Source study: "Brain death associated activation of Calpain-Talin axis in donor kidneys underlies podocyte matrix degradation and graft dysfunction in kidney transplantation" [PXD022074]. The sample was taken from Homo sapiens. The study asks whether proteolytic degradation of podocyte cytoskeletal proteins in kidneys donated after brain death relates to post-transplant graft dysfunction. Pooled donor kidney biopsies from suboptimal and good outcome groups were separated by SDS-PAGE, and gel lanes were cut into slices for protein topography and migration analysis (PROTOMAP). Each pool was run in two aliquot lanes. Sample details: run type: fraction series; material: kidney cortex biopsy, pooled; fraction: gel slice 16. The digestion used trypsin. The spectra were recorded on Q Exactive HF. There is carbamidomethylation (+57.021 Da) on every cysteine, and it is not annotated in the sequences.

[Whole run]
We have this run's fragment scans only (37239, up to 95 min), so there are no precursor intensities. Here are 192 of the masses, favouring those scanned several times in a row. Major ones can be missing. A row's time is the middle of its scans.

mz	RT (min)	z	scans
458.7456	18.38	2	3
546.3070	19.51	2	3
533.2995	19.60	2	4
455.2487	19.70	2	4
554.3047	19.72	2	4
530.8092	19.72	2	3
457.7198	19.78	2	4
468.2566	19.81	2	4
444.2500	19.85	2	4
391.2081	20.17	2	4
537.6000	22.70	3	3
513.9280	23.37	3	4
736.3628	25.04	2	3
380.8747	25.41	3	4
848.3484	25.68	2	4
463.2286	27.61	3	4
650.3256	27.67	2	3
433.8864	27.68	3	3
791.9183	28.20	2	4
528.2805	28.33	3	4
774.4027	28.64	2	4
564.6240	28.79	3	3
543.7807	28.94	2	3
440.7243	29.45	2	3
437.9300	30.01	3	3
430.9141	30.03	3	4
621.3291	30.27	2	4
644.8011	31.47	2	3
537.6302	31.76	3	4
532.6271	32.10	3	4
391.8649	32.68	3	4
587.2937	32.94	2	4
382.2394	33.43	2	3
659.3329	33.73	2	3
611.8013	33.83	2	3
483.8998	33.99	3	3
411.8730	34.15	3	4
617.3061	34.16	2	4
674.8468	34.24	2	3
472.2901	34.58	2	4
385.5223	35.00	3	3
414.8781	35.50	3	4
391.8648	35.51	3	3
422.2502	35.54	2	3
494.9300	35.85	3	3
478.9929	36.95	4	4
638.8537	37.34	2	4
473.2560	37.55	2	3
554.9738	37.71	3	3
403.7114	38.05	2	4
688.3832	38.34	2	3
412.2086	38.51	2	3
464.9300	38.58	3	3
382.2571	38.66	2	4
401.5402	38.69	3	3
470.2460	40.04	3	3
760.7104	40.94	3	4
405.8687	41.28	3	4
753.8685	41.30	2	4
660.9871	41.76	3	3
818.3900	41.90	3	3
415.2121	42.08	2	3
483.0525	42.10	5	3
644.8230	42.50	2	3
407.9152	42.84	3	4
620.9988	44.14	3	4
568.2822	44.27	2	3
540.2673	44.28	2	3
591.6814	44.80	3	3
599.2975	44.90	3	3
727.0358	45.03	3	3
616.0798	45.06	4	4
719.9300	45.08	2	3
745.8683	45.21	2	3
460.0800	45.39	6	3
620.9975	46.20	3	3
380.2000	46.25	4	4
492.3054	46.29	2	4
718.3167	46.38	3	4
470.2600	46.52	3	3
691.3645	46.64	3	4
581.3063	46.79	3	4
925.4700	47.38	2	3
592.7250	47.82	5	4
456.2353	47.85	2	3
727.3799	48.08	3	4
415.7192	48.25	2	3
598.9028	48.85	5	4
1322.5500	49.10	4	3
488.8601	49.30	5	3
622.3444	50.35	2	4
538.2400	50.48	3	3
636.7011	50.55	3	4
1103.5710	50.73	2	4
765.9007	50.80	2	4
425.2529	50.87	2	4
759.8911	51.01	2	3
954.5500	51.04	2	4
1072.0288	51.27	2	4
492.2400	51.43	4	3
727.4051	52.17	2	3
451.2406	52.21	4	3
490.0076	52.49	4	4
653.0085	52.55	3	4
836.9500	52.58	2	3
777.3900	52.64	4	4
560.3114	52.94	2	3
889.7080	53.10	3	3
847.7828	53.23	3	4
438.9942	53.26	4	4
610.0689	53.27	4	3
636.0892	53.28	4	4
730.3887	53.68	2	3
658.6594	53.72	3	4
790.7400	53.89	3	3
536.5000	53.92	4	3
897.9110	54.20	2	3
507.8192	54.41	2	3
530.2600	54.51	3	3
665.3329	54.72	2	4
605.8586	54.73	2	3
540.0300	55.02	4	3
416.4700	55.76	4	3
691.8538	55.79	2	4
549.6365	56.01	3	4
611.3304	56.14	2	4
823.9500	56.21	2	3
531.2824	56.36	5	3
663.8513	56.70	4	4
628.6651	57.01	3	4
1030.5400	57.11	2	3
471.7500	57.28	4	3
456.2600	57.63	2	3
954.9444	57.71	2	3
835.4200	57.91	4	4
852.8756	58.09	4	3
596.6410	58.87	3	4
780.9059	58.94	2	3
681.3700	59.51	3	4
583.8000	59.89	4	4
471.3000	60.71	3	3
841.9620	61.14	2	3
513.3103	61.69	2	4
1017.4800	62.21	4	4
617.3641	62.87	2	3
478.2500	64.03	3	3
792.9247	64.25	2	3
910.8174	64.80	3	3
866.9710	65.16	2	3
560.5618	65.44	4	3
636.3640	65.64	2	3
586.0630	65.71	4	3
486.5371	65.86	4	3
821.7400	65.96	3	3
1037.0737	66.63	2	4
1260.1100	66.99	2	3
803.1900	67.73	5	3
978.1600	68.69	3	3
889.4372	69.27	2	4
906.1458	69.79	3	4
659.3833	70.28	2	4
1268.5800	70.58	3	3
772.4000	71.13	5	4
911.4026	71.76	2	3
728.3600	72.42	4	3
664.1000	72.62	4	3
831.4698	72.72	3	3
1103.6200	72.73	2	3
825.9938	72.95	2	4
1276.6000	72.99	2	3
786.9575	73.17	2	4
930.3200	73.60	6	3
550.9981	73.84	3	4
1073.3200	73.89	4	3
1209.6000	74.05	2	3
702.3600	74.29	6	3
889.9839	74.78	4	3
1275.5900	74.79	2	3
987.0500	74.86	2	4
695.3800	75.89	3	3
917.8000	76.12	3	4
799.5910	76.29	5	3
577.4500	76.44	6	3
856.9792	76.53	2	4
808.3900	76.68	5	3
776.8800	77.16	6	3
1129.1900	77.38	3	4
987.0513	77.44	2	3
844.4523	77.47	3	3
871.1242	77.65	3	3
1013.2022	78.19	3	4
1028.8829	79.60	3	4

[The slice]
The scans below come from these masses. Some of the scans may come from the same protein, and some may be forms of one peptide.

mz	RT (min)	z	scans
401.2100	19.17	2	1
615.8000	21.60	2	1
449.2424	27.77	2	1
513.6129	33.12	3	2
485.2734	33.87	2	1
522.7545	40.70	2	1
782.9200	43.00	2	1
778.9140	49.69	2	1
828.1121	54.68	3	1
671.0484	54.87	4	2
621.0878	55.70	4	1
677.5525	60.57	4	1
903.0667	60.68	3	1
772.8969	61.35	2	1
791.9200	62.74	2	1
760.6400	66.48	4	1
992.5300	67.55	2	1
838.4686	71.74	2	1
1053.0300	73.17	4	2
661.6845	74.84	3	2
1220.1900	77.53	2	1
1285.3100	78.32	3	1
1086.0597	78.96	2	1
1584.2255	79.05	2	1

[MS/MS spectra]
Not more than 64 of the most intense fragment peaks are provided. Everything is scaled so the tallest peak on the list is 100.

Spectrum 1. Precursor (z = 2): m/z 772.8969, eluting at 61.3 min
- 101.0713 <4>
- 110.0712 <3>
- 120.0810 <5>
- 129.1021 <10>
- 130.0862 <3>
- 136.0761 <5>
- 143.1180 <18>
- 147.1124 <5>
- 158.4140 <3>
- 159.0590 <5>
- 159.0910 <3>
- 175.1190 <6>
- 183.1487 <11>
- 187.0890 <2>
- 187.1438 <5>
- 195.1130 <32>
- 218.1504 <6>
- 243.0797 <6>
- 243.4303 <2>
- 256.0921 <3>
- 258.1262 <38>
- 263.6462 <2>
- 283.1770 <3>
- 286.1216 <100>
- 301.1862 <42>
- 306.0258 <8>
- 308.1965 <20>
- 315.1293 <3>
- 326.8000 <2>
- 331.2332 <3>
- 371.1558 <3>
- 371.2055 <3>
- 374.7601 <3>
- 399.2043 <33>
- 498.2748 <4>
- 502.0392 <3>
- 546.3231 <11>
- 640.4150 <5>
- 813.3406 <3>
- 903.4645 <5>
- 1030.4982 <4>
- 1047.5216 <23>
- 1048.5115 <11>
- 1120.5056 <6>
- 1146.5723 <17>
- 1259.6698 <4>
Fragment ions: 129.1021: y1-18, 130.0862: y1-17, 147.1124: y1, 159.0910: Imm-W, 218.1504: y2, 258.1262: a2, 286.1216: b2, 331.2332: y3, 371.2055: a3, 399.2043: b3, 498.2748: b4, 546.3231: y6, 903.4645: y9, 1030.4982: y11-17, 1047.5216: y11, 1259.6698: y13
First choice: [Delta:H(2)C(2)]-VCIVGSGNWGSAIAK
Probability correct: 90%
Protein: Glycerol-3-phosphate dehydrogenase [NAD(+)], cytoplasmic (GPD1, P21695)

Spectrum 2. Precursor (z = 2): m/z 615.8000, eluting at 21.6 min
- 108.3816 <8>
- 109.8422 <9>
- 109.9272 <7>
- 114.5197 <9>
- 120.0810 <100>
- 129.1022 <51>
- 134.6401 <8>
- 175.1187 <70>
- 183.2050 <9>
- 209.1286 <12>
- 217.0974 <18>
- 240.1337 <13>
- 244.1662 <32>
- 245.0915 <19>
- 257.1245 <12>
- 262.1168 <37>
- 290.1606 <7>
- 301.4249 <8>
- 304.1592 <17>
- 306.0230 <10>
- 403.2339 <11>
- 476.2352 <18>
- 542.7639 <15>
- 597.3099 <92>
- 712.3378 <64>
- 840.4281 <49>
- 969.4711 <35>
Fragment ions: 120.0810: Imm-F, 175.1187: y1, 245.0915: b2-17, 262.1168: b2, 304.1592: y2, 403.2339: y3, 476.2352: y8-18^2, 597.3099: y5, 712.3378: y6, 840.4281: y7, 969.4711: y8
First choice: FNEKDGHVER
Probability correct: 99%
Protein: ADP-ribose pyrophosphatase, mitochondrial (NUDT9, Q9BW91)

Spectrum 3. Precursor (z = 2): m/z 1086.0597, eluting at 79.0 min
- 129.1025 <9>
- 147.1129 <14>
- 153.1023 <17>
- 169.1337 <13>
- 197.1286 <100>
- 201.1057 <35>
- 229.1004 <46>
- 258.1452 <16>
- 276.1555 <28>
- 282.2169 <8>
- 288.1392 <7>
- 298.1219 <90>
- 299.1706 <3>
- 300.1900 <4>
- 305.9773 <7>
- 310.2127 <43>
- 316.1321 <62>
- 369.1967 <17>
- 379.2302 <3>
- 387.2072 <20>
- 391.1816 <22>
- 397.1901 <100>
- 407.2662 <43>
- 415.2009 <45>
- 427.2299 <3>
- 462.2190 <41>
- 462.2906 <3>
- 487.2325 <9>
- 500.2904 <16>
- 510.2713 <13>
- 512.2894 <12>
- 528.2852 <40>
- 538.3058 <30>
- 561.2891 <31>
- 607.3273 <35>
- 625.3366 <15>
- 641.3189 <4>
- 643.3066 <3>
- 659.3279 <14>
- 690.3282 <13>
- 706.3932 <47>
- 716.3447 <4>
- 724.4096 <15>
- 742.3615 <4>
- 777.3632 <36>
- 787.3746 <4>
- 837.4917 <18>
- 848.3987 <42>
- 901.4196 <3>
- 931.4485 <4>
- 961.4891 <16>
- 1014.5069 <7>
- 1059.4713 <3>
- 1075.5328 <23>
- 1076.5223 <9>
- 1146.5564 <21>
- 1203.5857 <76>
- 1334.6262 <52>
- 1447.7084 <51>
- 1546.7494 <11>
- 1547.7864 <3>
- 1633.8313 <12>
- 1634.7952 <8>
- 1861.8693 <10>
Fragment ions: 129.1025: y1-18, 147.1129: y1, 169.1337: a2, 197.1286: b2, 201.1057: internal PM-28, 229.1004: internal PM, 258.1452: y2-18, 276.1555: y2, 282.2169: a3, 298.1219: internal PMS-18, 299.1706: internal ANI, 300.1900: internal SVL, 310.2127: b3, 316.1321: internal PMS, 391.1816: y3, 407.2662: b4, 415.2009: internal PMSV, 462.2190: y4, 528.2852: internal PMSVL, 538.3058: b5, 561.2891: y5, 607.3273: b6-18, 625.3366: b6, 659.3279: internal PMSVLM, 690.3282: y6, 706.3932: b7-18, 724.4096: b7, 777.3632: y7, 837.4917: b8, 848.3987: y8, 931.4485: y18^2, 961.4891: y9, 1075.5328: y10, 1146.5564: y11, 1203.5857: y12, 1334.6262: y13, 1447.7084: y14
First choice: [Delta:H(2)C(2)]-LGIPMSVLMGANIASEVADEK
Probability correct: 90%
Protein: Glycerol-3-phosphate dehydrogenase [NAD(+)], cytoplasmic (GPD1, P21695)

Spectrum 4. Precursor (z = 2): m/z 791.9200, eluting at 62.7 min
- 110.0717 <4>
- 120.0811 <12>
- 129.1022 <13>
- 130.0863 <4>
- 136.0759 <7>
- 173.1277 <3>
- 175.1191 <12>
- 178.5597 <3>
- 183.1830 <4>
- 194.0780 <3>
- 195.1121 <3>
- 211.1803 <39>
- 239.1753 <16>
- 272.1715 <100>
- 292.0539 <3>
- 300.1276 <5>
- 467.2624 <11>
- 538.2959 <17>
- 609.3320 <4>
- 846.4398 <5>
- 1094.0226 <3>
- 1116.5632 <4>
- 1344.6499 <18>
Fragment ions: 120.0811: Imm-F, 175.1191: y1, 211.1803: a2, 239.1753: b2, 272.1715: y2, 300.1276: internal GGNA, 467.2624: b5, 538.2959: b6, 609.3320: b7, 846.4398: y7, 1116.5632: y10, 1344.6499: y13
First choice: [Delta:H(2)C(2)]-IVGGNAAQLAQFDPR
Probability correct: 90%
Protein: Glycerol-3-phosphate dehydrogenase [NAD(+)], cytoplasmic (GPD1, P21695)

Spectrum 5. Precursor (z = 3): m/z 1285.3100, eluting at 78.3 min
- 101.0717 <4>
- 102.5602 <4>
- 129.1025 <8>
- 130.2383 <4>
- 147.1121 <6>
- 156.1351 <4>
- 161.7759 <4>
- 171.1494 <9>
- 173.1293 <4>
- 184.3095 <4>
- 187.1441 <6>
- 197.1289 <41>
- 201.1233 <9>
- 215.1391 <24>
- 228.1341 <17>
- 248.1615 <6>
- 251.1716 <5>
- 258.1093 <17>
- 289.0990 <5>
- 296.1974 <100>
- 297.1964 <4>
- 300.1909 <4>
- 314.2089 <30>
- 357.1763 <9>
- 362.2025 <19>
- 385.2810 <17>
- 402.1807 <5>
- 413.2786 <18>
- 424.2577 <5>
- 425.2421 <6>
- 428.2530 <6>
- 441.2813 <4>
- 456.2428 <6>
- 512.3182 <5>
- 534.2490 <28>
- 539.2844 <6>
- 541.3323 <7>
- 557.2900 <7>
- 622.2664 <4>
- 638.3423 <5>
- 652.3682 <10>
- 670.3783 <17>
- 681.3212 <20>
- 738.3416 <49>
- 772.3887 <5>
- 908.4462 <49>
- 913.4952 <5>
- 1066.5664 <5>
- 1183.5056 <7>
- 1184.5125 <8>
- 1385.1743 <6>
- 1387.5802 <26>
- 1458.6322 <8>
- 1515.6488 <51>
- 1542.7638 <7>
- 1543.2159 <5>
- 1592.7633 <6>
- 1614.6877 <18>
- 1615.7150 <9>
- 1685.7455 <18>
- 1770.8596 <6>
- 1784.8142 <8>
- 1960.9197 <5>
Fragment ions: 101.0717: Imm-Q, 129.1025: y1-18, 147.1121: y1, 173.1293: internal TV-28, 187.1441: a2, 197.1289: b2-18, 201.1233: internal TV, 215.1391: b2, 228.1341: internal VQ, 248.1615: y2, 258.1093: internal QE, 296.1974: b3-18, 300.1909: internal TVV, 314.2089: b3, 357.1763: internal VQE, 362.2025: y3, 385.2810: a4, 402.1807: internal ICGA, 413.2786: b4, 428.2530: internal TVVQ, 456.2428: internal VVQE, 534.2490: y5, 541.3323: b5, 652.3682: b6-18, 670.3783: b6, 681.3212: y6, 738.3416: y7, 908.4462: y9, 1066.5664: b10-18, 1183.5056: y11, 1184.5125: y11 M+1, 1387.5802: y13, 1458.6322: y14, 1515.6488: y15, 1543.2159: y30^2, 1592.7633: y31^2, 1685.7455: y17, 1770.8596: y34^2, 1784.8142: y18
First choice: ITVVQEVDTVEICGALKN[Deamidated]VVAVGAGFCDGLGFGDNTK
Probability correct: 55%
Other contenders: ITVVQEVDTVEICGALKNVVAVGAGFCDGLGFGDNTK as its M+1 isotope (35%)
Protein: Glycerol-3-phosphate dehydrogenase [NAD(+)], cytoplasmic (GPD1, P21695)

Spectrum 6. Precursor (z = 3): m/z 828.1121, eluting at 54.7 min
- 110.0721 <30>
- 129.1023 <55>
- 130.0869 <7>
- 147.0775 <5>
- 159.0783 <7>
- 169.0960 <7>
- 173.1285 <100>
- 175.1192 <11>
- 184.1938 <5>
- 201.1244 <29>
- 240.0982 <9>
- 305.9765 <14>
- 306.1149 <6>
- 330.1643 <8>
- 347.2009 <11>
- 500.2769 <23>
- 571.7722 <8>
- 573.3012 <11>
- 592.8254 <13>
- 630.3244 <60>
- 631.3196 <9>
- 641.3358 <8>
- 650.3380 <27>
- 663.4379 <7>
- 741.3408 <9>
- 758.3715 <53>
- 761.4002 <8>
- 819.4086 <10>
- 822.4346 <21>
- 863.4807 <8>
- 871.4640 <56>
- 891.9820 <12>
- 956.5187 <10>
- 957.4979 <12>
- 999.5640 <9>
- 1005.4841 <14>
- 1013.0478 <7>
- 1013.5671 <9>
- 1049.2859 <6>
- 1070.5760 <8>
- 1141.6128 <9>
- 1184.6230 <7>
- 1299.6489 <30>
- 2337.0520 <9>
Fragment ions: 173.1285: a2, 175.1192: y1, 201.1244: b2, 330.1643: b3, 347.2009: y3, 500.2769: y9^2, 573.3012: y5, 592.8254: y11^2, 630.3244: y6, 641.3358: b11-17^2, 650.3380: y12^2, 741.3408: y7-17, 758.3715: y7, 822.4346: prec-17^3, 871.4640: y8, 891.9820: y16^2, 956.5187: y17^2, 957.4979: b8, 999.5640: y9, 1013.0478: y18^2, 1070.5760: b9, 1141.6128: y20^2, 1184.6230: y11, 1299.6489: y12
First choice: SIEQLEKELLN[Deamidated]GQKLQGPETAR
Probability correct: 99%
Protein: Glycerol-3-phosphate dehydrogenase [NAD(+)], cytoplasmic (GPD1, P21695)

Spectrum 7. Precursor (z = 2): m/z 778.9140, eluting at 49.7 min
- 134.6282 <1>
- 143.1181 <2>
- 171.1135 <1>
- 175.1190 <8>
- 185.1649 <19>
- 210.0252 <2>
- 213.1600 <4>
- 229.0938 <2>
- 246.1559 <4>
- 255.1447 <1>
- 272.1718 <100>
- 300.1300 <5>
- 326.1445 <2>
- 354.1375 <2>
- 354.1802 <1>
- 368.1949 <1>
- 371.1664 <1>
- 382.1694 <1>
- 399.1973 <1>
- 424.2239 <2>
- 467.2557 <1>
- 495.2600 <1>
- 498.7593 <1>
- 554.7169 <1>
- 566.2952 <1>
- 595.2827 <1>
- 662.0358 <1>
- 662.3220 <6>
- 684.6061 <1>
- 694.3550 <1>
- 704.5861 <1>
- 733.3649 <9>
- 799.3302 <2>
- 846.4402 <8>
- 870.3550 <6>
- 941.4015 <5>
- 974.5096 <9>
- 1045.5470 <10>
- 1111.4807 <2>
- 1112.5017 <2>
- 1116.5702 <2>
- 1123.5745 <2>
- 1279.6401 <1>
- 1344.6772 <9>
Relative to scan 4, the neutral mass is about 26.01 Da lighter. Shared peaks include scan 4's y1, y2, y7, y10 and y13. Shifted by that mass: scan 4's b2 to 213.1600.
Fragment ions: 175.1190: y1, 185.1649: a2, 213.1600: b2, 229.0938: internal GGN, 255.1447: y2-17, 272.1718: y2, 300.1300: internal GGNA, 424.2239: b5-17, 495.2600: b6-17, 566.2952: b7-17, 662.3220: y5, 694.3550: b8-17, 733.3649: y6, 846.4402: y7, 974.5096: y8, 1045.5470: y9, 1116.5702: y10, 1344.6772: y13
First choice: IVGGNAAQLAQFDPR
Probability correct: 99%
Protein: Glycerol-3-phosphate dehydrogenase [NAD(+)], cytoplasmic (GPD1, P21695)

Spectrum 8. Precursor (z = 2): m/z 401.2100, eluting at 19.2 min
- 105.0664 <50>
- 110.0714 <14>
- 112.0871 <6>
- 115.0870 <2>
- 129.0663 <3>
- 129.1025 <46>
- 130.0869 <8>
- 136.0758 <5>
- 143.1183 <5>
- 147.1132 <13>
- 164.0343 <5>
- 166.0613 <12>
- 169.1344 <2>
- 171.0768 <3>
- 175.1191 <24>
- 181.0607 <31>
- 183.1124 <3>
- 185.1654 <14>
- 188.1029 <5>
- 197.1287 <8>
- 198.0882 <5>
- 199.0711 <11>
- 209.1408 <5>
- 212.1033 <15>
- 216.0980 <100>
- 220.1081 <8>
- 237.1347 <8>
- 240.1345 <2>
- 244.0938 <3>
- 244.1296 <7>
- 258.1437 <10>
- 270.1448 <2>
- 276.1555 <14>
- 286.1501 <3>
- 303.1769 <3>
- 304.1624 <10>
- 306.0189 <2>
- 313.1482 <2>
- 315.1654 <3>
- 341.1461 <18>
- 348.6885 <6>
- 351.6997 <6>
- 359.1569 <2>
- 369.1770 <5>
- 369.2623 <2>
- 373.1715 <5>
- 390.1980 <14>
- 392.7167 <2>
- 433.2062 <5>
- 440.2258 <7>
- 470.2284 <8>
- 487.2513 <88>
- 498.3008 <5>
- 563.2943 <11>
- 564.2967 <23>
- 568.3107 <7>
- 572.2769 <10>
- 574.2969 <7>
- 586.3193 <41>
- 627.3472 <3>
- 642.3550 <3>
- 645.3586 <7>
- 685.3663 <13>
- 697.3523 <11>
Fragment ions: 129.1025: y1-18, 130.0869: y1-17, 147.1132: y1, 169.1344: internal VP-28, 188.1029: a2, 197.1287: internal VP, 198.0882: b2-18, 199.0711: b2-17, 212.1033: internal PN, 216.0980: b2, 244.0938: internal NE, 244.1296: y4^2, 258.1437: y2-18, 276.1555: y2, 315.1654: b3, 341.1461: internal PNE, 348.6885: y6-18^2, 373.1715: y3-17, 390.1980: y3, 470.2284: y4-17, 487.2513: y4, 568.3107: y5-18, 586.3193: y5, 697.3523: y6-17
First choice: SQVPNEK
Probability correct: 99%
Protein: ADP-ribose pyrophosphatase, mitochondrial (NUDT9, Q9BW91)

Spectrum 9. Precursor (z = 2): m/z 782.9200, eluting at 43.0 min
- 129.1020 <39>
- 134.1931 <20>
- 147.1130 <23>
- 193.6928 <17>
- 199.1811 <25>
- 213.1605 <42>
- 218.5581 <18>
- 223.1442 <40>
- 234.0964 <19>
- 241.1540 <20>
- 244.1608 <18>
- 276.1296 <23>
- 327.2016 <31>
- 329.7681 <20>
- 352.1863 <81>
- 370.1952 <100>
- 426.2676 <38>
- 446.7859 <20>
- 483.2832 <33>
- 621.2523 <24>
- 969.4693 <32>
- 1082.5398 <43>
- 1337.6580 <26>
Fragment ions: 129.1020: y1-18, 147.1130: y1, 213.1605: a2, 223.1442: b2-18, 241.1540: b2, 352.1863: b3-18, 370.1952: b3, 483.2832: b4, 969.4693: y8, 1082.5398: y9
First choice: [Delta:H(2)C(2)]-LTEIINTQHENVK
Probability correct: 40%
Protein: Glycerol-3-phosphate dehydrogenase [NAD(+)], cytoplasmic (GPD1, P21695), if the peptide is right

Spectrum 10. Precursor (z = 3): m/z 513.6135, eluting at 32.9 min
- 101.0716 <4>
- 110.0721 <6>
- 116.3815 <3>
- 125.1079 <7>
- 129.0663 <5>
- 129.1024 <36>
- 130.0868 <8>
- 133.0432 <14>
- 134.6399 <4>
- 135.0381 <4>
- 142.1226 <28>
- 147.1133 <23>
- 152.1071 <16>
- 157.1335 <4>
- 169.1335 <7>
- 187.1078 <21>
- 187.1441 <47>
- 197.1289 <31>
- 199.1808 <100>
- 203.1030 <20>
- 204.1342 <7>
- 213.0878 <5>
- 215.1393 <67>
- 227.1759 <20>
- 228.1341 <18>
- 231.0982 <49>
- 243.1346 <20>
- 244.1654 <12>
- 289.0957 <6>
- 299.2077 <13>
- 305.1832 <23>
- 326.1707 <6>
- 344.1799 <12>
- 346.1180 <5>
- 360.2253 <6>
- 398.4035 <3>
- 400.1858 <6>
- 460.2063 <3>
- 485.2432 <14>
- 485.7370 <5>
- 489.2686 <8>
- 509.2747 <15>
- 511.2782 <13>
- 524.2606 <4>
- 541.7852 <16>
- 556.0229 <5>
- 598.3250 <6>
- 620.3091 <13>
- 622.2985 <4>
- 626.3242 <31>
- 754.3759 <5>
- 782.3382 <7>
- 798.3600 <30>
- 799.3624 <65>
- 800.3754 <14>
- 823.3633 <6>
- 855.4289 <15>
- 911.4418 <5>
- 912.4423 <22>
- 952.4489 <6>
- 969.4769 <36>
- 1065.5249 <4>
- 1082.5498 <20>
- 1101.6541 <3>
Fragment ions: 101.0716: Imm-Q, 110.0721: Imm-H, 129.1024: y1-18, 130.0868: y1-17, 147.1133: y1, 187.1441: a2, 197.1289: b2-18, 215.1393: b2, 326.1707: b3-18, 344.1799: b3, 360.2253: y3, 485.2432: y8^2, 489.2686: y4, 541.7852: y9^2, 598.3250: y10^2, 626.3242: y5, 754.3759: y6, 855.4289: y7, 952.4489: y8-17, 969.4769: y8, 1065.5249: y9-17, 1082.5498: y9
First choice: LTEIINTQHENVK
Probability correct: 99%
Protein: Glycerol-3-phosphate dehydrogenase [NAD(+)], cytoplasmic (GPD1, P21695)

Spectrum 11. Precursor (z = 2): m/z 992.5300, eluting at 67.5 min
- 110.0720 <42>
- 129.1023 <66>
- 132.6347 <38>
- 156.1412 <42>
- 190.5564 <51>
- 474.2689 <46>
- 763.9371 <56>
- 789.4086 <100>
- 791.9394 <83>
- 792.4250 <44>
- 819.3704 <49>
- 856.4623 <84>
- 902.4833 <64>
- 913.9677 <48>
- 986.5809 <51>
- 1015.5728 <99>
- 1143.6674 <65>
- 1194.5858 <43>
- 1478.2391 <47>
Fragment ions: 129.1023: a2, 474.2689: y4, 789.4086: y7, 791.9394: y15^2, 856.4623: y16^2, 902.4833: y8, 913.9677: y17^2, 1015.5728: y9, 1143.6674: y10
First choice: GVDEGPN[Deamidated]GLKLISEVIGER as its M+1 isotope
Probability correct: 90%
Protein: Glycerol-3-phosphate dehydrogenase [NAD(+)], cytoplasmic (GPD1, P21695)

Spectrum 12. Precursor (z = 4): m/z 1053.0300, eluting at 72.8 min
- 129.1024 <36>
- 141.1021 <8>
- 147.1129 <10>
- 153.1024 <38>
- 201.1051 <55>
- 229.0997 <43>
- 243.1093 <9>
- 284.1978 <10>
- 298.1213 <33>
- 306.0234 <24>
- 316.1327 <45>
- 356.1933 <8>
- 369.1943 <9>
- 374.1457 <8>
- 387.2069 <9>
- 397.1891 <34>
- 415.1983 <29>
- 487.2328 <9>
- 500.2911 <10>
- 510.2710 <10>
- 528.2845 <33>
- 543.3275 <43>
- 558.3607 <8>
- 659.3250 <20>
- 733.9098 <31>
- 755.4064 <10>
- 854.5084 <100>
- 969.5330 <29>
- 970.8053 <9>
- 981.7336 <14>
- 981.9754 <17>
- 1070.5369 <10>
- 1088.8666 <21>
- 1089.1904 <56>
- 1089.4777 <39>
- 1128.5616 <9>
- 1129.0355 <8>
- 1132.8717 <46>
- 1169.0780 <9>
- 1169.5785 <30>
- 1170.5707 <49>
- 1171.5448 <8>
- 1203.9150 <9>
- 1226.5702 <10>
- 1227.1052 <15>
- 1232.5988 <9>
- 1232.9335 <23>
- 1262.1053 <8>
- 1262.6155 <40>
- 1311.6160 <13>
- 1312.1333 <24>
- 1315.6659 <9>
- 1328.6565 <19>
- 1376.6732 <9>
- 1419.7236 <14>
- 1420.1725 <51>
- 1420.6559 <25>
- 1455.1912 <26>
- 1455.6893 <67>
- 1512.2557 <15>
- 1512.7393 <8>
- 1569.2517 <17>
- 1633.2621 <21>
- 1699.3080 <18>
Fragment ions: 129.1024: y1-18, 147.1129: y1, 153.1024: b2-18, 284.1978: b3, 510.2710: y14^3, 558.3607: y5, 854.5084: y8, 969.5330: y9, 981.9754: y36^4, 1203.9150: y33^3, 1232.9335: y34^3, 1699.3080: y31^2
First choice: LGIPMSVLM[Oxidation]GANIASEVADEKFCETTIGCKDPAQGQLLK as its M+1 isotope
Probability correct: 30%
Other contenders: LGIPM[Oxidation]SVLMGANIASEVADEKFCETTIGCKDPAQGQLLK as its M+1 isotope (30%)
Protein: Glycerol-3-phosphate dehydrogenase [NAD(+)], cytoplasmic (GPD1, P21695), if the peptide is right

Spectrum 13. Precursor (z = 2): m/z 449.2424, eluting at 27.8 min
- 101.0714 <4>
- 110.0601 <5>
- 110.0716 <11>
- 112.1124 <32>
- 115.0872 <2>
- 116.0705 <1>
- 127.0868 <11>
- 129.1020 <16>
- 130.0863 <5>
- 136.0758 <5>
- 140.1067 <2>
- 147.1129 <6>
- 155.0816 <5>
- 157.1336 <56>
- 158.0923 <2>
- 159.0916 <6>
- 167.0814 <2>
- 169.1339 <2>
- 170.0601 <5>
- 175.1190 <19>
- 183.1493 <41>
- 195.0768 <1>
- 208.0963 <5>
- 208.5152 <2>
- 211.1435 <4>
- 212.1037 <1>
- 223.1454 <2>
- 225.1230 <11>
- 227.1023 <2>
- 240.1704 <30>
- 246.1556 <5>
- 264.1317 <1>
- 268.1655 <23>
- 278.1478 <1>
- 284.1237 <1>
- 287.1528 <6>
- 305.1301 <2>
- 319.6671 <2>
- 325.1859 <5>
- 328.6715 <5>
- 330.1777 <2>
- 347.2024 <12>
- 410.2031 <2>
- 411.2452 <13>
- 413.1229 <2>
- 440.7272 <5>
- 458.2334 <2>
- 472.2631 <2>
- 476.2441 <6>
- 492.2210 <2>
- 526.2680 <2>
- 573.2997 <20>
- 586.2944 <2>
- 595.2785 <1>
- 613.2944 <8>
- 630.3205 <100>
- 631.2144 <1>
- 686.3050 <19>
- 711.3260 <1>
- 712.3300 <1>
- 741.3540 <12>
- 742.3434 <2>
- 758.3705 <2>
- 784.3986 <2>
Compared with scan 6, the neutral mass is about 1584.84 Da lighter. Shared peaks include scan 6's y1, y3, y5, y6 and y7.
Fragment ions: 101.0714: Imm-Q, 112.1124: a1, 127.0868: internal GP-28, 140.1067: b1, 155.0816: internal GP, 158.0923: y1-17, 175.1190: y1, 227.1023: internal PE, 240.1704: a2, 246.1556: y2, 268.1655: b2, 278.1478: y5-18^2, 284.1237: internal GPE, 287.1528: y5^2, 325.1859: b3, 330.1777: y3-17, 347.2024: y3, 440.7272: prec-17^2, 458.2334: y4-18, 476.2441: y4, 573.2997: y5, 613.2944: y6-17, 630.3205: y6, 741.3540: y7-17, 758.3705: y7
First choice: [Delta:H(2)C(2)]-LQGPETAR
Probability correct: 90%
Protein: Glycerol-3-phosphate dehydrogenase [NAD(+)], cytoplasmic (GPD1, P21695)

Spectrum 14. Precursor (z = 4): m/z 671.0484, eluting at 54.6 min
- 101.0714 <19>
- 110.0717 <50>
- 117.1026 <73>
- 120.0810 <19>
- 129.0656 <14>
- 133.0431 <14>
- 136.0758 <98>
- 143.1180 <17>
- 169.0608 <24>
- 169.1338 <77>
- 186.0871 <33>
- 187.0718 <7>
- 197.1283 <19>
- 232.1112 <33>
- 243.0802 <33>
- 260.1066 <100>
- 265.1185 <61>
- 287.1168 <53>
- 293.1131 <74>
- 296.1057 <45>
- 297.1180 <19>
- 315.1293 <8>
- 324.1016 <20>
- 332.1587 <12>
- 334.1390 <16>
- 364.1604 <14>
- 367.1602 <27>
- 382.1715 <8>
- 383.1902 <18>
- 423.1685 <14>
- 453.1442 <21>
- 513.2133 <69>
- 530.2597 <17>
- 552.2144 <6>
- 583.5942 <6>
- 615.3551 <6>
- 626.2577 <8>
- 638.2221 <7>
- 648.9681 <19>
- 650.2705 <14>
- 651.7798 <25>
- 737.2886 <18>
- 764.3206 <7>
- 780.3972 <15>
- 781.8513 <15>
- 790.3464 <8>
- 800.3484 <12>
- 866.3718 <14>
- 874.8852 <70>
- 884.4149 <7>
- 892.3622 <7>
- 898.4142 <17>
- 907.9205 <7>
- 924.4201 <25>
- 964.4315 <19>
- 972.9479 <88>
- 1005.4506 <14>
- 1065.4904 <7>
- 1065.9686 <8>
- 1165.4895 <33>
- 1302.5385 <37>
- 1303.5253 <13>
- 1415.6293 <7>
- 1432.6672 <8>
Fragment ions: 101.0714: Imm-Q, 110.0717: Imm-H, 120.0810: Imm-F, 133.0431: Imm-C(cam), 136.0758: Imm-Y, 169.0608: internal EG-18, 169.1338: internal PV-28, 186.0871: internal GQ, 187.0718: internal EG, 197.1283: internal PV, 232.1112: a2, 260.1066: b2, 265.1185: internal YE-28, 287.1168: y2, 293.1131: internal YE, 296.1057: internal CY-28, 297.1180: internal EGQ-18, 315.1293: internal EGQ, 324.1016: internal CY, 334.1390: internal GEF, 364.1604: internal HPE, 383.1902: internal PVGE, 423.1685: b3, 453.1442: internal CYE, 513.2133: y4, 530.2597: internal PVGEF, 552.2144: b4, 583.5942: y14^3, 648.9681: y16^3, 650.2705: y5, 651.7798: y10^2, 737.2886: b6, 764.3206: y6, 781.8513: y12^2, 866.3718: y14-17^2, 874.8852: y14^2, 892.3622: y7, 924.4201: y15^2, 964.4315: y16-17^2, 972.9479: y16^2, 1005.4506: y8, 1065.4904: y18^2, 1165.4895: y9, 1302.5385: y10, 1415.6293: y11
First choice: VCYEGQPVGEFIHCLQNHPEHM
Probability correct: 99%
Protein: Glycerol-3-phosphate dehydrogenase [NAD(+)], cytoplasmic (GPD1, P21695)

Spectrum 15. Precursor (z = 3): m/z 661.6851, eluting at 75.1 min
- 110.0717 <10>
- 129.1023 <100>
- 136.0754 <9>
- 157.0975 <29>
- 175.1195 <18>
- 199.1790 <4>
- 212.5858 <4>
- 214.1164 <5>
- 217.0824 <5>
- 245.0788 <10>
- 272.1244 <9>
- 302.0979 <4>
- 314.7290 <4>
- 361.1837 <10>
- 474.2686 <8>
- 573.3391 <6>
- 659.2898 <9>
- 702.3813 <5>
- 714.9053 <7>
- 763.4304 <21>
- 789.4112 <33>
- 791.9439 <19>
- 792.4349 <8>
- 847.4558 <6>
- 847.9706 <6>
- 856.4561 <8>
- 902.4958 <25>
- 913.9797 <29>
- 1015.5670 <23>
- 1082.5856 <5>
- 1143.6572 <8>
Fragment ions: 129.1023: a2, 157.0975: b2, 175.1195: y1, 217.0824: internal SE, 245.0788: internal DE, 272.1244: b3, 302.0979: internal DEG, 361.1837: y3, 474.2686: y4, 573.3391: y5, 702.3813: y6, 714.9053: y13^2, 763.4304: y14^2, 789.4112: y7, 791.9439: y15^2, 847.4558: y16-18^2, 856.4561: y16^2, 902.4958: y8, 913.9797: y17^2, 1015.5670: y9
First choice: GVDEGPN[Deamidated]GLKLISEVIGER
Probability correct: 95%
Protein: Glycerol-3-phosphate dehydrogenase [NAD(+)], cytoplasmic (GPD1, P21695)

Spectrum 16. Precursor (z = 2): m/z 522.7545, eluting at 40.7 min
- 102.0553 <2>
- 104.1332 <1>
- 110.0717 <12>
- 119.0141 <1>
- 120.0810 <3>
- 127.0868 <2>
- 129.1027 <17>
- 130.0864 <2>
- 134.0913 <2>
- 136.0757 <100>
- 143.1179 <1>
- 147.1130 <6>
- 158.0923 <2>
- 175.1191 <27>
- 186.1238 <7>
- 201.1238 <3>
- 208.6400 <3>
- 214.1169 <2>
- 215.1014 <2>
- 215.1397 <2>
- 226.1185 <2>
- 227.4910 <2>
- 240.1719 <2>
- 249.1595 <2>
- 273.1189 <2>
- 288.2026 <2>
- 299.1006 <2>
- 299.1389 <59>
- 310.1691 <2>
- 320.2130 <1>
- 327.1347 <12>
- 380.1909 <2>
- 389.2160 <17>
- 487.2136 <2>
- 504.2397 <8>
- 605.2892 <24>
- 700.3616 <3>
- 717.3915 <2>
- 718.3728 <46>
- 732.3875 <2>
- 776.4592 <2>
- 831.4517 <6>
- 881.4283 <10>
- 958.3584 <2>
Fragment ions: 136.0757: Imm-Y, 158.0923: y1-17, 175.1191: y1, 215.1014: internal DV, 215.1397: internal LT, 273.1189: y2-17, 299.1389: a2, 327.1347: b2, 389.2160: y3, 487.2136: y4-17, 504.2397: y4, 605.2892: y5, 700.3616: y6-18, 718.3728: y6, 881.4283: y7
First choice: YYLTDVDR
Probability correct: 99%
Protein: Guanine nucleotide-binding protein subunit alpha-11 (GNA11, P29992)

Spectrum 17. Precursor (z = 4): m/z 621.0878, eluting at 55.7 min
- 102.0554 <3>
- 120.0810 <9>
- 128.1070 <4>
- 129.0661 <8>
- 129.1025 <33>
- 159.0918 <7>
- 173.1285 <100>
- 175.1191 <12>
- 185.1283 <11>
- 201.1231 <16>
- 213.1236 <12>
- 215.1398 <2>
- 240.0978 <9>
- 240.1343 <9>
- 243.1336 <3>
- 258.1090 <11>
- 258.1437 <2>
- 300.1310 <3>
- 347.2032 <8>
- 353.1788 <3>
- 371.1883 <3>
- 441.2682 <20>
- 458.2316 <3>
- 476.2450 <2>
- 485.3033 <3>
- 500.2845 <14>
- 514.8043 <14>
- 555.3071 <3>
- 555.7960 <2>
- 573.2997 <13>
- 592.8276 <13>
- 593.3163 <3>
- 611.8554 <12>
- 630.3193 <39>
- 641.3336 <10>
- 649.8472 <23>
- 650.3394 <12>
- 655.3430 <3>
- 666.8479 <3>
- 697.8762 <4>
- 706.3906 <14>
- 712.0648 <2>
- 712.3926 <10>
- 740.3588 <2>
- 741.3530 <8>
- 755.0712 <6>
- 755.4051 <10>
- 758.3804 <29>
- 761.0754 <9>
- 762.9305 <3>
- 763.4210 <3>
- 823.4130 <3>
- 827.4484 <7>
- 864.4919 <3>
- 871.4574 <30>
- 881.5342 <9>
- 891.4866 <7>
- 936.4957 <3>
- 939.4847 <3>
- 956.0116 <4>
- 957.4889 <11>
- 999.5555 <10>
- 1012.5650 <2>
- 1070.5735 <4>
Against scan 6, this peptide measures about 0.99 Da lighter. The peaks in common include that scan's y3, y5, y6, y7, y8, y9, y9^2 and y11^2. Shifted by that mass, divided by the ion's charge: scan 6's y12^2 to 649.8472, y16^2 to 891.4866, y17^2 to 956.0116, y18^2 to 1012.5650.
Fragment ions: 102.0554: Imm-E, 173.1285: a2, 175.1191: y1, 201.1231: b2, 215.1398: internal IE-28, 240.0978: internal EQ-18, 240.1343: internal EK-18, 243.1336: internal IE, 258.1090: internal EQ, 258.1437: internal EK, 300.1310: internal NGQ, 347.2032: y3, 458.2316: b4, 476.2450: y4, 500.2845: y9^2, 555.3071: y10-18^2, 555.7960: y10-17^2, 573.2997: y5, 592.8276: y11^2, 630.3193: y6, 641.3336: y12-17^2, 649.8472: y12^2, 697.8762: y13-17^2, 706.3906: y13^2, 712.3926: b19^3, 740.3588: y7-18, 741.3530: y7-17, 758.3804: y7, 761.0754: y20^3, 762.9305: y14^2, 827.4484: y15^2, 871.4574: y8, 891.4866: y16^2, 939.4847: b8-18, 956.0116: y17^2, 957.4889: b8, 999.5555: y9, 1012.5650: y18^2, 1070.5735: b9
First choice: SIEQLEKELLNGQKLQGPETAR
Probability correct: 99%
Protein: Glycerol-3-phosphate dehydrogenase [NAD(+)], cytoplasmic (GPD1, P21695)

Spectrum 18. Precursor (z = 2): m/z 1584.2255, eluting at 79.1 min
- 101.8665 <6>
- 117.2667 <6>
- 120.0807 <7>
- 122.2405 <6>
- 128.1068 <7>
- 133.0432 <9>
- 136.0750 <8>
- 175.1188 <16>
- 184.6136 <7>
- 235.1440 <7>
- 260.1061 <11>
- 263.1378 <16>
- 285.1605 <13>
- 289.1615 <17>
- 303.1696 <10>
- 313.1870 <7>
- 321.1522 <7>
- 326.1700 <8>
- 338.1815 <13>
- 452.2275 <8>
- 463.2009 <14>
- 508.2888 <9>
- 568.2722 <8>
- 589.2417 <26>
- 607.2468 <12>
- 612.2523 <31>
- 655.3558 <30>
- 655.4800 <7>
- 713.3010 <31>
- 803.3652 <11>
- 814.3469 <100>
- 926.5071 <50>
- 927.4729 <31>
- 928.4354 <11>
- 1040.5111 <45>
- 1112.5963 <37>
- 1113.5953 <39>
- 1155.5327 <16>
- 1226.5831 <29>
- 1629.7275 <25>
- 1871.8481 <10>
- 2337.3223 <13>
Fragment ions: 120.0807: Imm-F, 128.1068: a1, 133.0432: Imm-C(cam), 136.0750: Imm-Y, 175.1188: y1, 285.1605: b2-18, 289.1615: y3, 303.1696: b2, 452.2275: y4, 463.2009: b3, 589.2417: b5-18, 607.2468: b5, 612.2523: y5, 713.3010: y6, 803.3652: b7, 814.3469: y7, 1040.5111: y9, 1155.5327: y10, 1226.5831: y11, 1629.7275: y15, 1871.8481: y17
First choice: [Acetyl]-LFCSGPVSSATFLESCGVADLITTCYGGR
Probability correct: 85%
Protein: Glycerol-3-phosphate dehydrogenase [NAD(+)], cytoplasmic (GPD1, P21695)

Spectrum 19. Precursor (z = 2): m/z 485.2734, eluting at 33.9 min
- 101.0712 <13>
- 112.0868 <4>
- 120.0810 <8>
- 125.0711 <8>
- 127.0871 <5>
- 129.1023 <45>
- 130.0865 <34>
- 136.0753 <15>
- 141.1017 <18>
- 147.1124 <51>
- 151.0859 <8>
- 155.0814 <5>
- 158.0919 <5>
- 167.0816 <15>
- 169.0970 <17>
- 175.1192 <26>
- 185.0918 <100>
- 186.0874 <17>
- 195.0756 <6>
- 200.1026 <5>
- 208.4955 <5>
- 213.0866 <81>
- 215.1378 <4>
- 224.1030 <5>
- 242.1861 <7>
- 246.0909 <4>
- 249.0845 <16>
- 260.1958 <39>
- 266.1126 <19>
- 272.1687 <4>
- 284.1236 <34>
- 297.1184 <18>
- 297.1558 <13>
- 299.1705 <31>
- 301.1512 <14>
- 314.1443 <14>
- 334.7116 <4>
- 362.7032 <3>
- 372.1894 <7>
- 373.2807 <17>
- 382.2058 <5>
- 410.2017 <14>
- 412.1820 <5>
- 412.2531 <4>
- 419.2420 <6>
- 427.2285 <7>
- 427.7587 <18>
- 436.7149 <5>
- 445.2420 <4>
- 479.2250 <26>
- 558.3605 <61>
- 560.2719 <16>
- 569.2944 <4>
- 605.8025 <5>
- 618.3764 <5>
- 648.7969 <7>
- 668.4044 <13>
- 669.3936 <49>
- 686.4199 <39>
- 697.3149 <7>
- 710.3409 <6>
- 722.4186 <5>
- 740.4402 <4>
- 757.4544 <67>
Fragment ions: 101.0712: Imm-Q, 129.1023: y1-18, 130.0865: y1-17, 141.1017: internal PA-28, 147.1124: y1, 158.0919: internal QG-28, 169.0970: internal PA, 185.0918: a2, 186.0874: internal QG, 195.0756: b2-18, 200.1026: internal AQ, 213.0866: b2, 242.1861: y2-18, 260.1958: y2, 266.1126: b3-18, 284.1236: b3, 297.1558: internal PAQ, 299.1705: internal GQL, 314.1443: internal QGQ, 373.2807: y3, 412.1820: b4, 412.2531: internal GQLL, 419.2420: y8-17^2, 427.2285: internal QGQL, 427.7587: y8^2, 558.3605: y5, 669.3936: y6-17, 686.4199: y6, 710.3409: b7, 757.4544: y7
First choice: DPAQGQLLK
Probability correct: 99%
Protein: Glycerol-3-phosphate dehydrogenase [NAD(+)], cytoplasmic (GPD1, P21695)

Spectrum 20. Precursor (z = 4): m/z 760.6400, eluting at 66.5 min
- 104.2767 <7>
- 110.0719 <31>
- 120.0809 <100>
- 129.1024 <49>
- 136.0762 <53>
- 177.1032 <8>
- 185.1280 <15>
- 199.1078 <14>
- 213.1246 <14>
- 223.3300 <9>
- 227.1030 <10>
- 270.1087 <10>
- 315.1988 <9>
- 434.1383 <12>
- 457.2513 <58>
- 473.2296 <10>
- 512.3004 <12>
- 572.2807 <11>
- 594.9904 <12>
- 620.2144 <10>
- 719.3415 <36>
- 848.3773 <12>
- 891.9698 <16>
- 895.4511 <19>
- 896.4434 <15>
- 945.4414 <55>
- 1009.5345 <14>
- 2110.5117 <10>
Fragment ions: 110.0719: Imm-H, 120.0809: Imm-F, 136.0762: Imm-Y, 227.1030: b2-17, 270.1087: internal DGP, 457.2513: y4, 473.2296: y8^2, 572.2807: y5, 594.9904: b15^3, 719.3415: y6, 848.3773: y7, 891.9698: b15^2, 945.4414: y8
First choice: KDLLEDKILYSHLVDYFPEFDGPQR as its M+2 isotope
Probability correct: 90%
Protein: Guanine nucleotide-binding protein subunit alpha-11 (GNA11, P29992)

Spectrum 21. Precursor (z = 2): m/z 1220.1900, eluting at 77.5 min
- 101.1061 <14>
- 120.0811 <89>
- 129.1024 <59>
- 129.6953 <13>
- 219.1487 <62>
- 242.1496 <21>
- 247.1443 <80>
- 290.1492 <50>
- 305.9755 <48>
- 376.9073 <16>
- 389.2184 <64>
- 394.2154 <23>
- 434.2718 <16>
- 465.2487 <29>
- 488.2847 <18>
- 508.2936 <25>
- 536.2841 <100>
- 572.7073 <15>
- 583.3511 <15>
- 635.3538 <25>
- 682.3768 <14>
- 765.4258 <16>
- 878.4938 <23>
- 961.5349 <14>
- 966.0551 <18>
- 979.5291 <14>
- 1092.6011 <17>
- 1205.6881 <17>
Fragment ions: 101.1061: Imm-K, 120.0811: Imm-F, 219.1487: a2, 242.1496: internal LQ, 247.1443: b2, 290.1492: internal FAA, 389.2184: internal VFAA, 394.2154: b3, 465.2487: b4, 508.2936: a5, 536.2841: b5, 635.3538: b6, 765.4258: y6, 878.4938: b8, 966.0551: b17^2, 979.5291: b9, 1092.6011: b10, 1205.6881: b11
First choice: FVFAAVKDTILQLNLKEYNLV as its M+1 isotope
Probability correct: 98%
Protein: Guanine nucleotide-binding protein subunit alpha-11 (GNA11, P29992) (or a close relative)

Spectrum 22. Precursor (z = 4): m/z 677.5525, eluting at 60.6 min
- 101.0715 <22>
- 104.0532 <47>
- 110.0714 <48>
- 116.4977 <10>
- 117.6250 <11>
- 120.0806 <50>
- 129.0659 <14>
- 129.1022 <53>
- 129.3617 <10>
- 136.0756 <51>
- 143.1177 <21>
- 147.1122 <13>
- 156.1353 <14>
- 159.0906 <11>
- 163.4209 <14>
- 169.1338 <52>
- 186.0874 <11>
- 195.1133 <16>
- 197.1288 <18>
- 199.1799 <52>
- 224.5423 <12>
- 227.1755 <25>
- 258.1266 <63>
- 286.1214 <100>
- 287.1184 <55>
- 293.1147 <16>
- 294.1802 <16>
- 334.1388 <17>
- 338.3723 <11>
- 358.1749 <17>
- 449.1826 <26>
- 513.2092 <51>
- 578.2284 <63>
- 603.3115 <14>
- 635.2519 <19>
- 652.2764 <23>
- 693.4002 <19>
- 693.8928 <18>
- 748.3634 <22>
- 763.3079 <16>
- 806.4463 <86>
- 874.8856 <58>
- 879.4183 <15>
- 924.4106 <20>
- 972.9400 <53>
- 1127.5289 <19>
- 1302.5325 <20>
Fragment ions: 101.0715: Imm-Q, 104.0532: Imm-M, 110.0714: Imm-H, 120.0806: Imm-F, 136.0756: Imm-Y, 169.1338: internal PV-28, 186.0874: internal GQ, 197.1288: internal PV, 258.1266: a2, 286.1214: b2, 287.1184: y2, 293.1147: internal YE, 334.1388: internal GEF, 449.1826: b3, 513.2092: y4, 578.2284: b4, 635.2519: b5, 763.3079: b6, 874.8856: y14^2, 924.4106: y15^2, 972.9400: y16^2, 1302.5325: y10
First choice: [Delta:H(2)C(2)]-VCYEGQPVGEFIHCLQNHPEHM
Probability correct: 40%
Protein: Glycerol-3-phosphate dehydrogenase [NAD(+)], cytoplasmic (GPD1, P21695), if the peptide is right

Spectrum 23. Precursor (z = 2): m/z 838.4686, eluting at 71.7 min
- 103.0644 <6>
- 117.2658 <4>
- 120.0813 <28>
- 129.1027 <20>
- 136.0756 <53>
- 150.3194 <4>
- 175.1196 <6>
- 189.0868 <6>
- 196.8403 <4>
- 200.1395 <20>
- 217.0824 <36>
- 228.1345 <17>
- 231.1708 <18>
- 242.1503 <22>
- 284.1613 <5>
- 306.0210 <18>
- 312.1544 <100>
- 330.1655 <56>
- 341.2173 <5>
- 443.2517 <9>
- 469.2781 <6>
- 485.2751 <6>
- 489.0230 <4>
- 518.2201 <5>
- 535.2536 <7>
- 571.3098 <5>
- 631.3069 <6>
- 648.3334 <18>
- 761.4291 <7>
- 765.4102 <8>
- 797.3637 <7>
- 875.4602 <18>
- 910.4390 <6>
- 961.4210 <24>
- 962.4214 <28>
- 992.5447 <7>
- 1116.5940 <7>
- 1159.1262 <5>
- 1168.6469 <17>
Fragment ions: 136.0756: Imm-Y, 189.0868: a2, 200.1395: internal LN-28, 217.0824: b2, 228.1345: internal LN, 231.1708: y2, 242.1503: internal LQ, 312.1544: b3-18, 330.1655: b3, 341.2173: internal LNL, 443.2517: b4, 469.2781: internal LQLN, 485.2751: internal NLKE, 535.2536: internal KEYN, 571.3098: b5, 765.4102: y6, 992.5447: y8
First choice: DTILQLNLKEYNLV
Probability correct: 99%
Protein: Guanine nucleotide-binding protein subunit alpha-11 (GNA11, P29992) (or a close relative)

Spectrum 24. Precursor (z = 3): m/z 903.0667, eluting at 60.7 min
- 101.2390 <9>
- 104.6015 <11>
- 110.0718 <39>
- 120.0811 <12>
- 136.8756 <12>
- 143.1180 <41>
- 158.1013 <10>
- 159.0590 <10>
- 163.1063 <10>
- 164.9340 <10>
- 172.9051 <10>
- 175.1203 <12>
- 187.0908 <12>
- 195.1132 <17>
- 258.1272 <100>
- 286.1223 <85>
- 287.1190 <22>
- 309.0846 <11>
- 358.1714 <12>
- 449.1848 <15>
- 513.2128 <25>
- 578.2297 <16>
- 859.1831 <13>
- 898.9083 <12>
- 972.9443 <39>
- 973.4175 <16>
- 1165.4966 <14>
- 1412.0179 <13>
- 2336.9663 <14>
Fragment ions: 110.0718: Imm-H, 120.0811: Imm-F, 258.1272: a2, 286.1223: b2, 287.1190: y2, 449.1848: b3, 513.2128: y4, 578.2297: b4, 972.9443: y16^2, 1165.4966: y9
First choice: [Delta:H(2)C(2)]-VCYEGQPVGEFIHCLQNHPEHM
Probability correct: 40%
Protein: Glycerol-3-phosphate dehydrogenase [NAD(+)], cytoplasmic (GPD1, P21695), if the peptide is right

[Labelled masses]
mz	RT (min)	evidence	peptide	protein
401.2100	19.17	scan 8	SQVPNEK	NUDT9
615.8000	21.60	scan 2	FNEKDGHVER	NUDT9
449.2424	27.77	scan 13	[Delta:H(2)C(2)]-LQGPETAR	GPD1
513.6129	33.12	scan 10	LTEIINTQHENVK	GPD1
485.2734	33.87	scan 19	DPAQGQLLK	GPD1
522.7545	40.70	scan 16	YYLTDVDR	GNA11
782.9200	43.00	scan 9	[Delta:H(2)C(2)]-LTEIINTQHENVK (only a guess)	GPD1, if the peptide is right
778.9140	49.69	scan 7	IVGGNAAQLAQFDPR	GPD1
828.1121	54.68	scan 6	SIEQLEKELLN[Deamidated]GQKLQGPETAR	GPD1
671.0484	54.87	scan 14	VCYEGQPVGEFIHCLQNHPEHM	GPD1
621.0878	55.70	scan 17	SIEQLEKELLNGQKLQGPETAR	GPD1
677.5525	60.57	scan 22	[Delta:H(2)C(2)]-VCYEGQPVGEFIHCLQNHPEHM (only a guess)	GPD1, if the peptide is right
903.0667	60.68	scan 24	[Delta:H(2)C(2)]-VCYEGQPVGEFIHCLQNHPEHM (only a guess)	GPD1, if the peptide is right
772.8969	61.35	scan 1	[Delta:H(2)C(2)]-VCIVGSGNWGSAIAK	GPD1
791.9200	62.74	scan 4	[Delta:H(2)C(2)]-IVGGNAAQLAQFDPR	GPD1
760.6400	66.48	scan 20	KDLLEDKILYSHLVDYFPEFDGPQR as its M+2 isotope	GNA11
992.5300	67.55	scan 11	GVDEGPN[Deamidated]GLKLISEVIGER as its M+1 isotope	GPD1
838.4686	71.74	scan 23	DTILQLNLKEYNLV	GNA11 (or a close relative)
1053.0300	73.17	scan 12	LGIPMSVLM[Oxidation]GANIASEVADEKFCETTIGCKDPAQGQLLK as its M+1 isotope (only a guess)	GPD1, if the peptide is right
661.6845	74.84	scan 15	GVDEGPN[Deamidated]GLKLISEVIGER	GPD1
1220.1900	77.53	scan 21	FVFAAVKDTILQLNLKEYNLV as its M+1 isotope	GNA11 (or a close relative)
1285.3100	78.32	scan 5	ITVVQEVDTVEICGALKN[Deamidated]VVAVGAGFCDGLGFGDNTK (uncertain)	GPD1
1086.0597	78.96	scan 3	[Delta:H(2)C(2)]-LGIPMSVLMGANIASEVADEK	GPD1
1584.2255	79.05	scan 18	[Acetyl]-LFCSGPVSSATFLESCGVADLITTCYGGR	GPD1

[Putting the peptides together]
- Scans 1, 3, 4, 5, 6, 7, 10, 11, 13, 14, 15, 17, 18 and 19: 11 peptides of Glycerol-3-phosphate dehydrogenase [NAD(+)], cytoplasmic (GPD1, P21695). These scans cover residues 6-35, 50-62, 121-160, 170-178, 188-224, 241-269, 283-304 and 328-349 of its 349 residues. Scans 9, 12, 22 and 24 may belong here too.
- Scans 2 and 8: 2 peptides of ADP-ribose pyrophosphatase, mitochondrial (NUDT9, Q9BW91). These scans cover residues 78-84 and 124-133 of its 350 residues.
- Scans 16, 20, 21 and 23: 4 peptides of Guanine nucleotide-binding protein subunit alpha-11 (GNA11, P29992). These scans cover residues 159-166, 276-300 and 339-359 of its 359 residues. 2 of the peptides could also come from a close relative.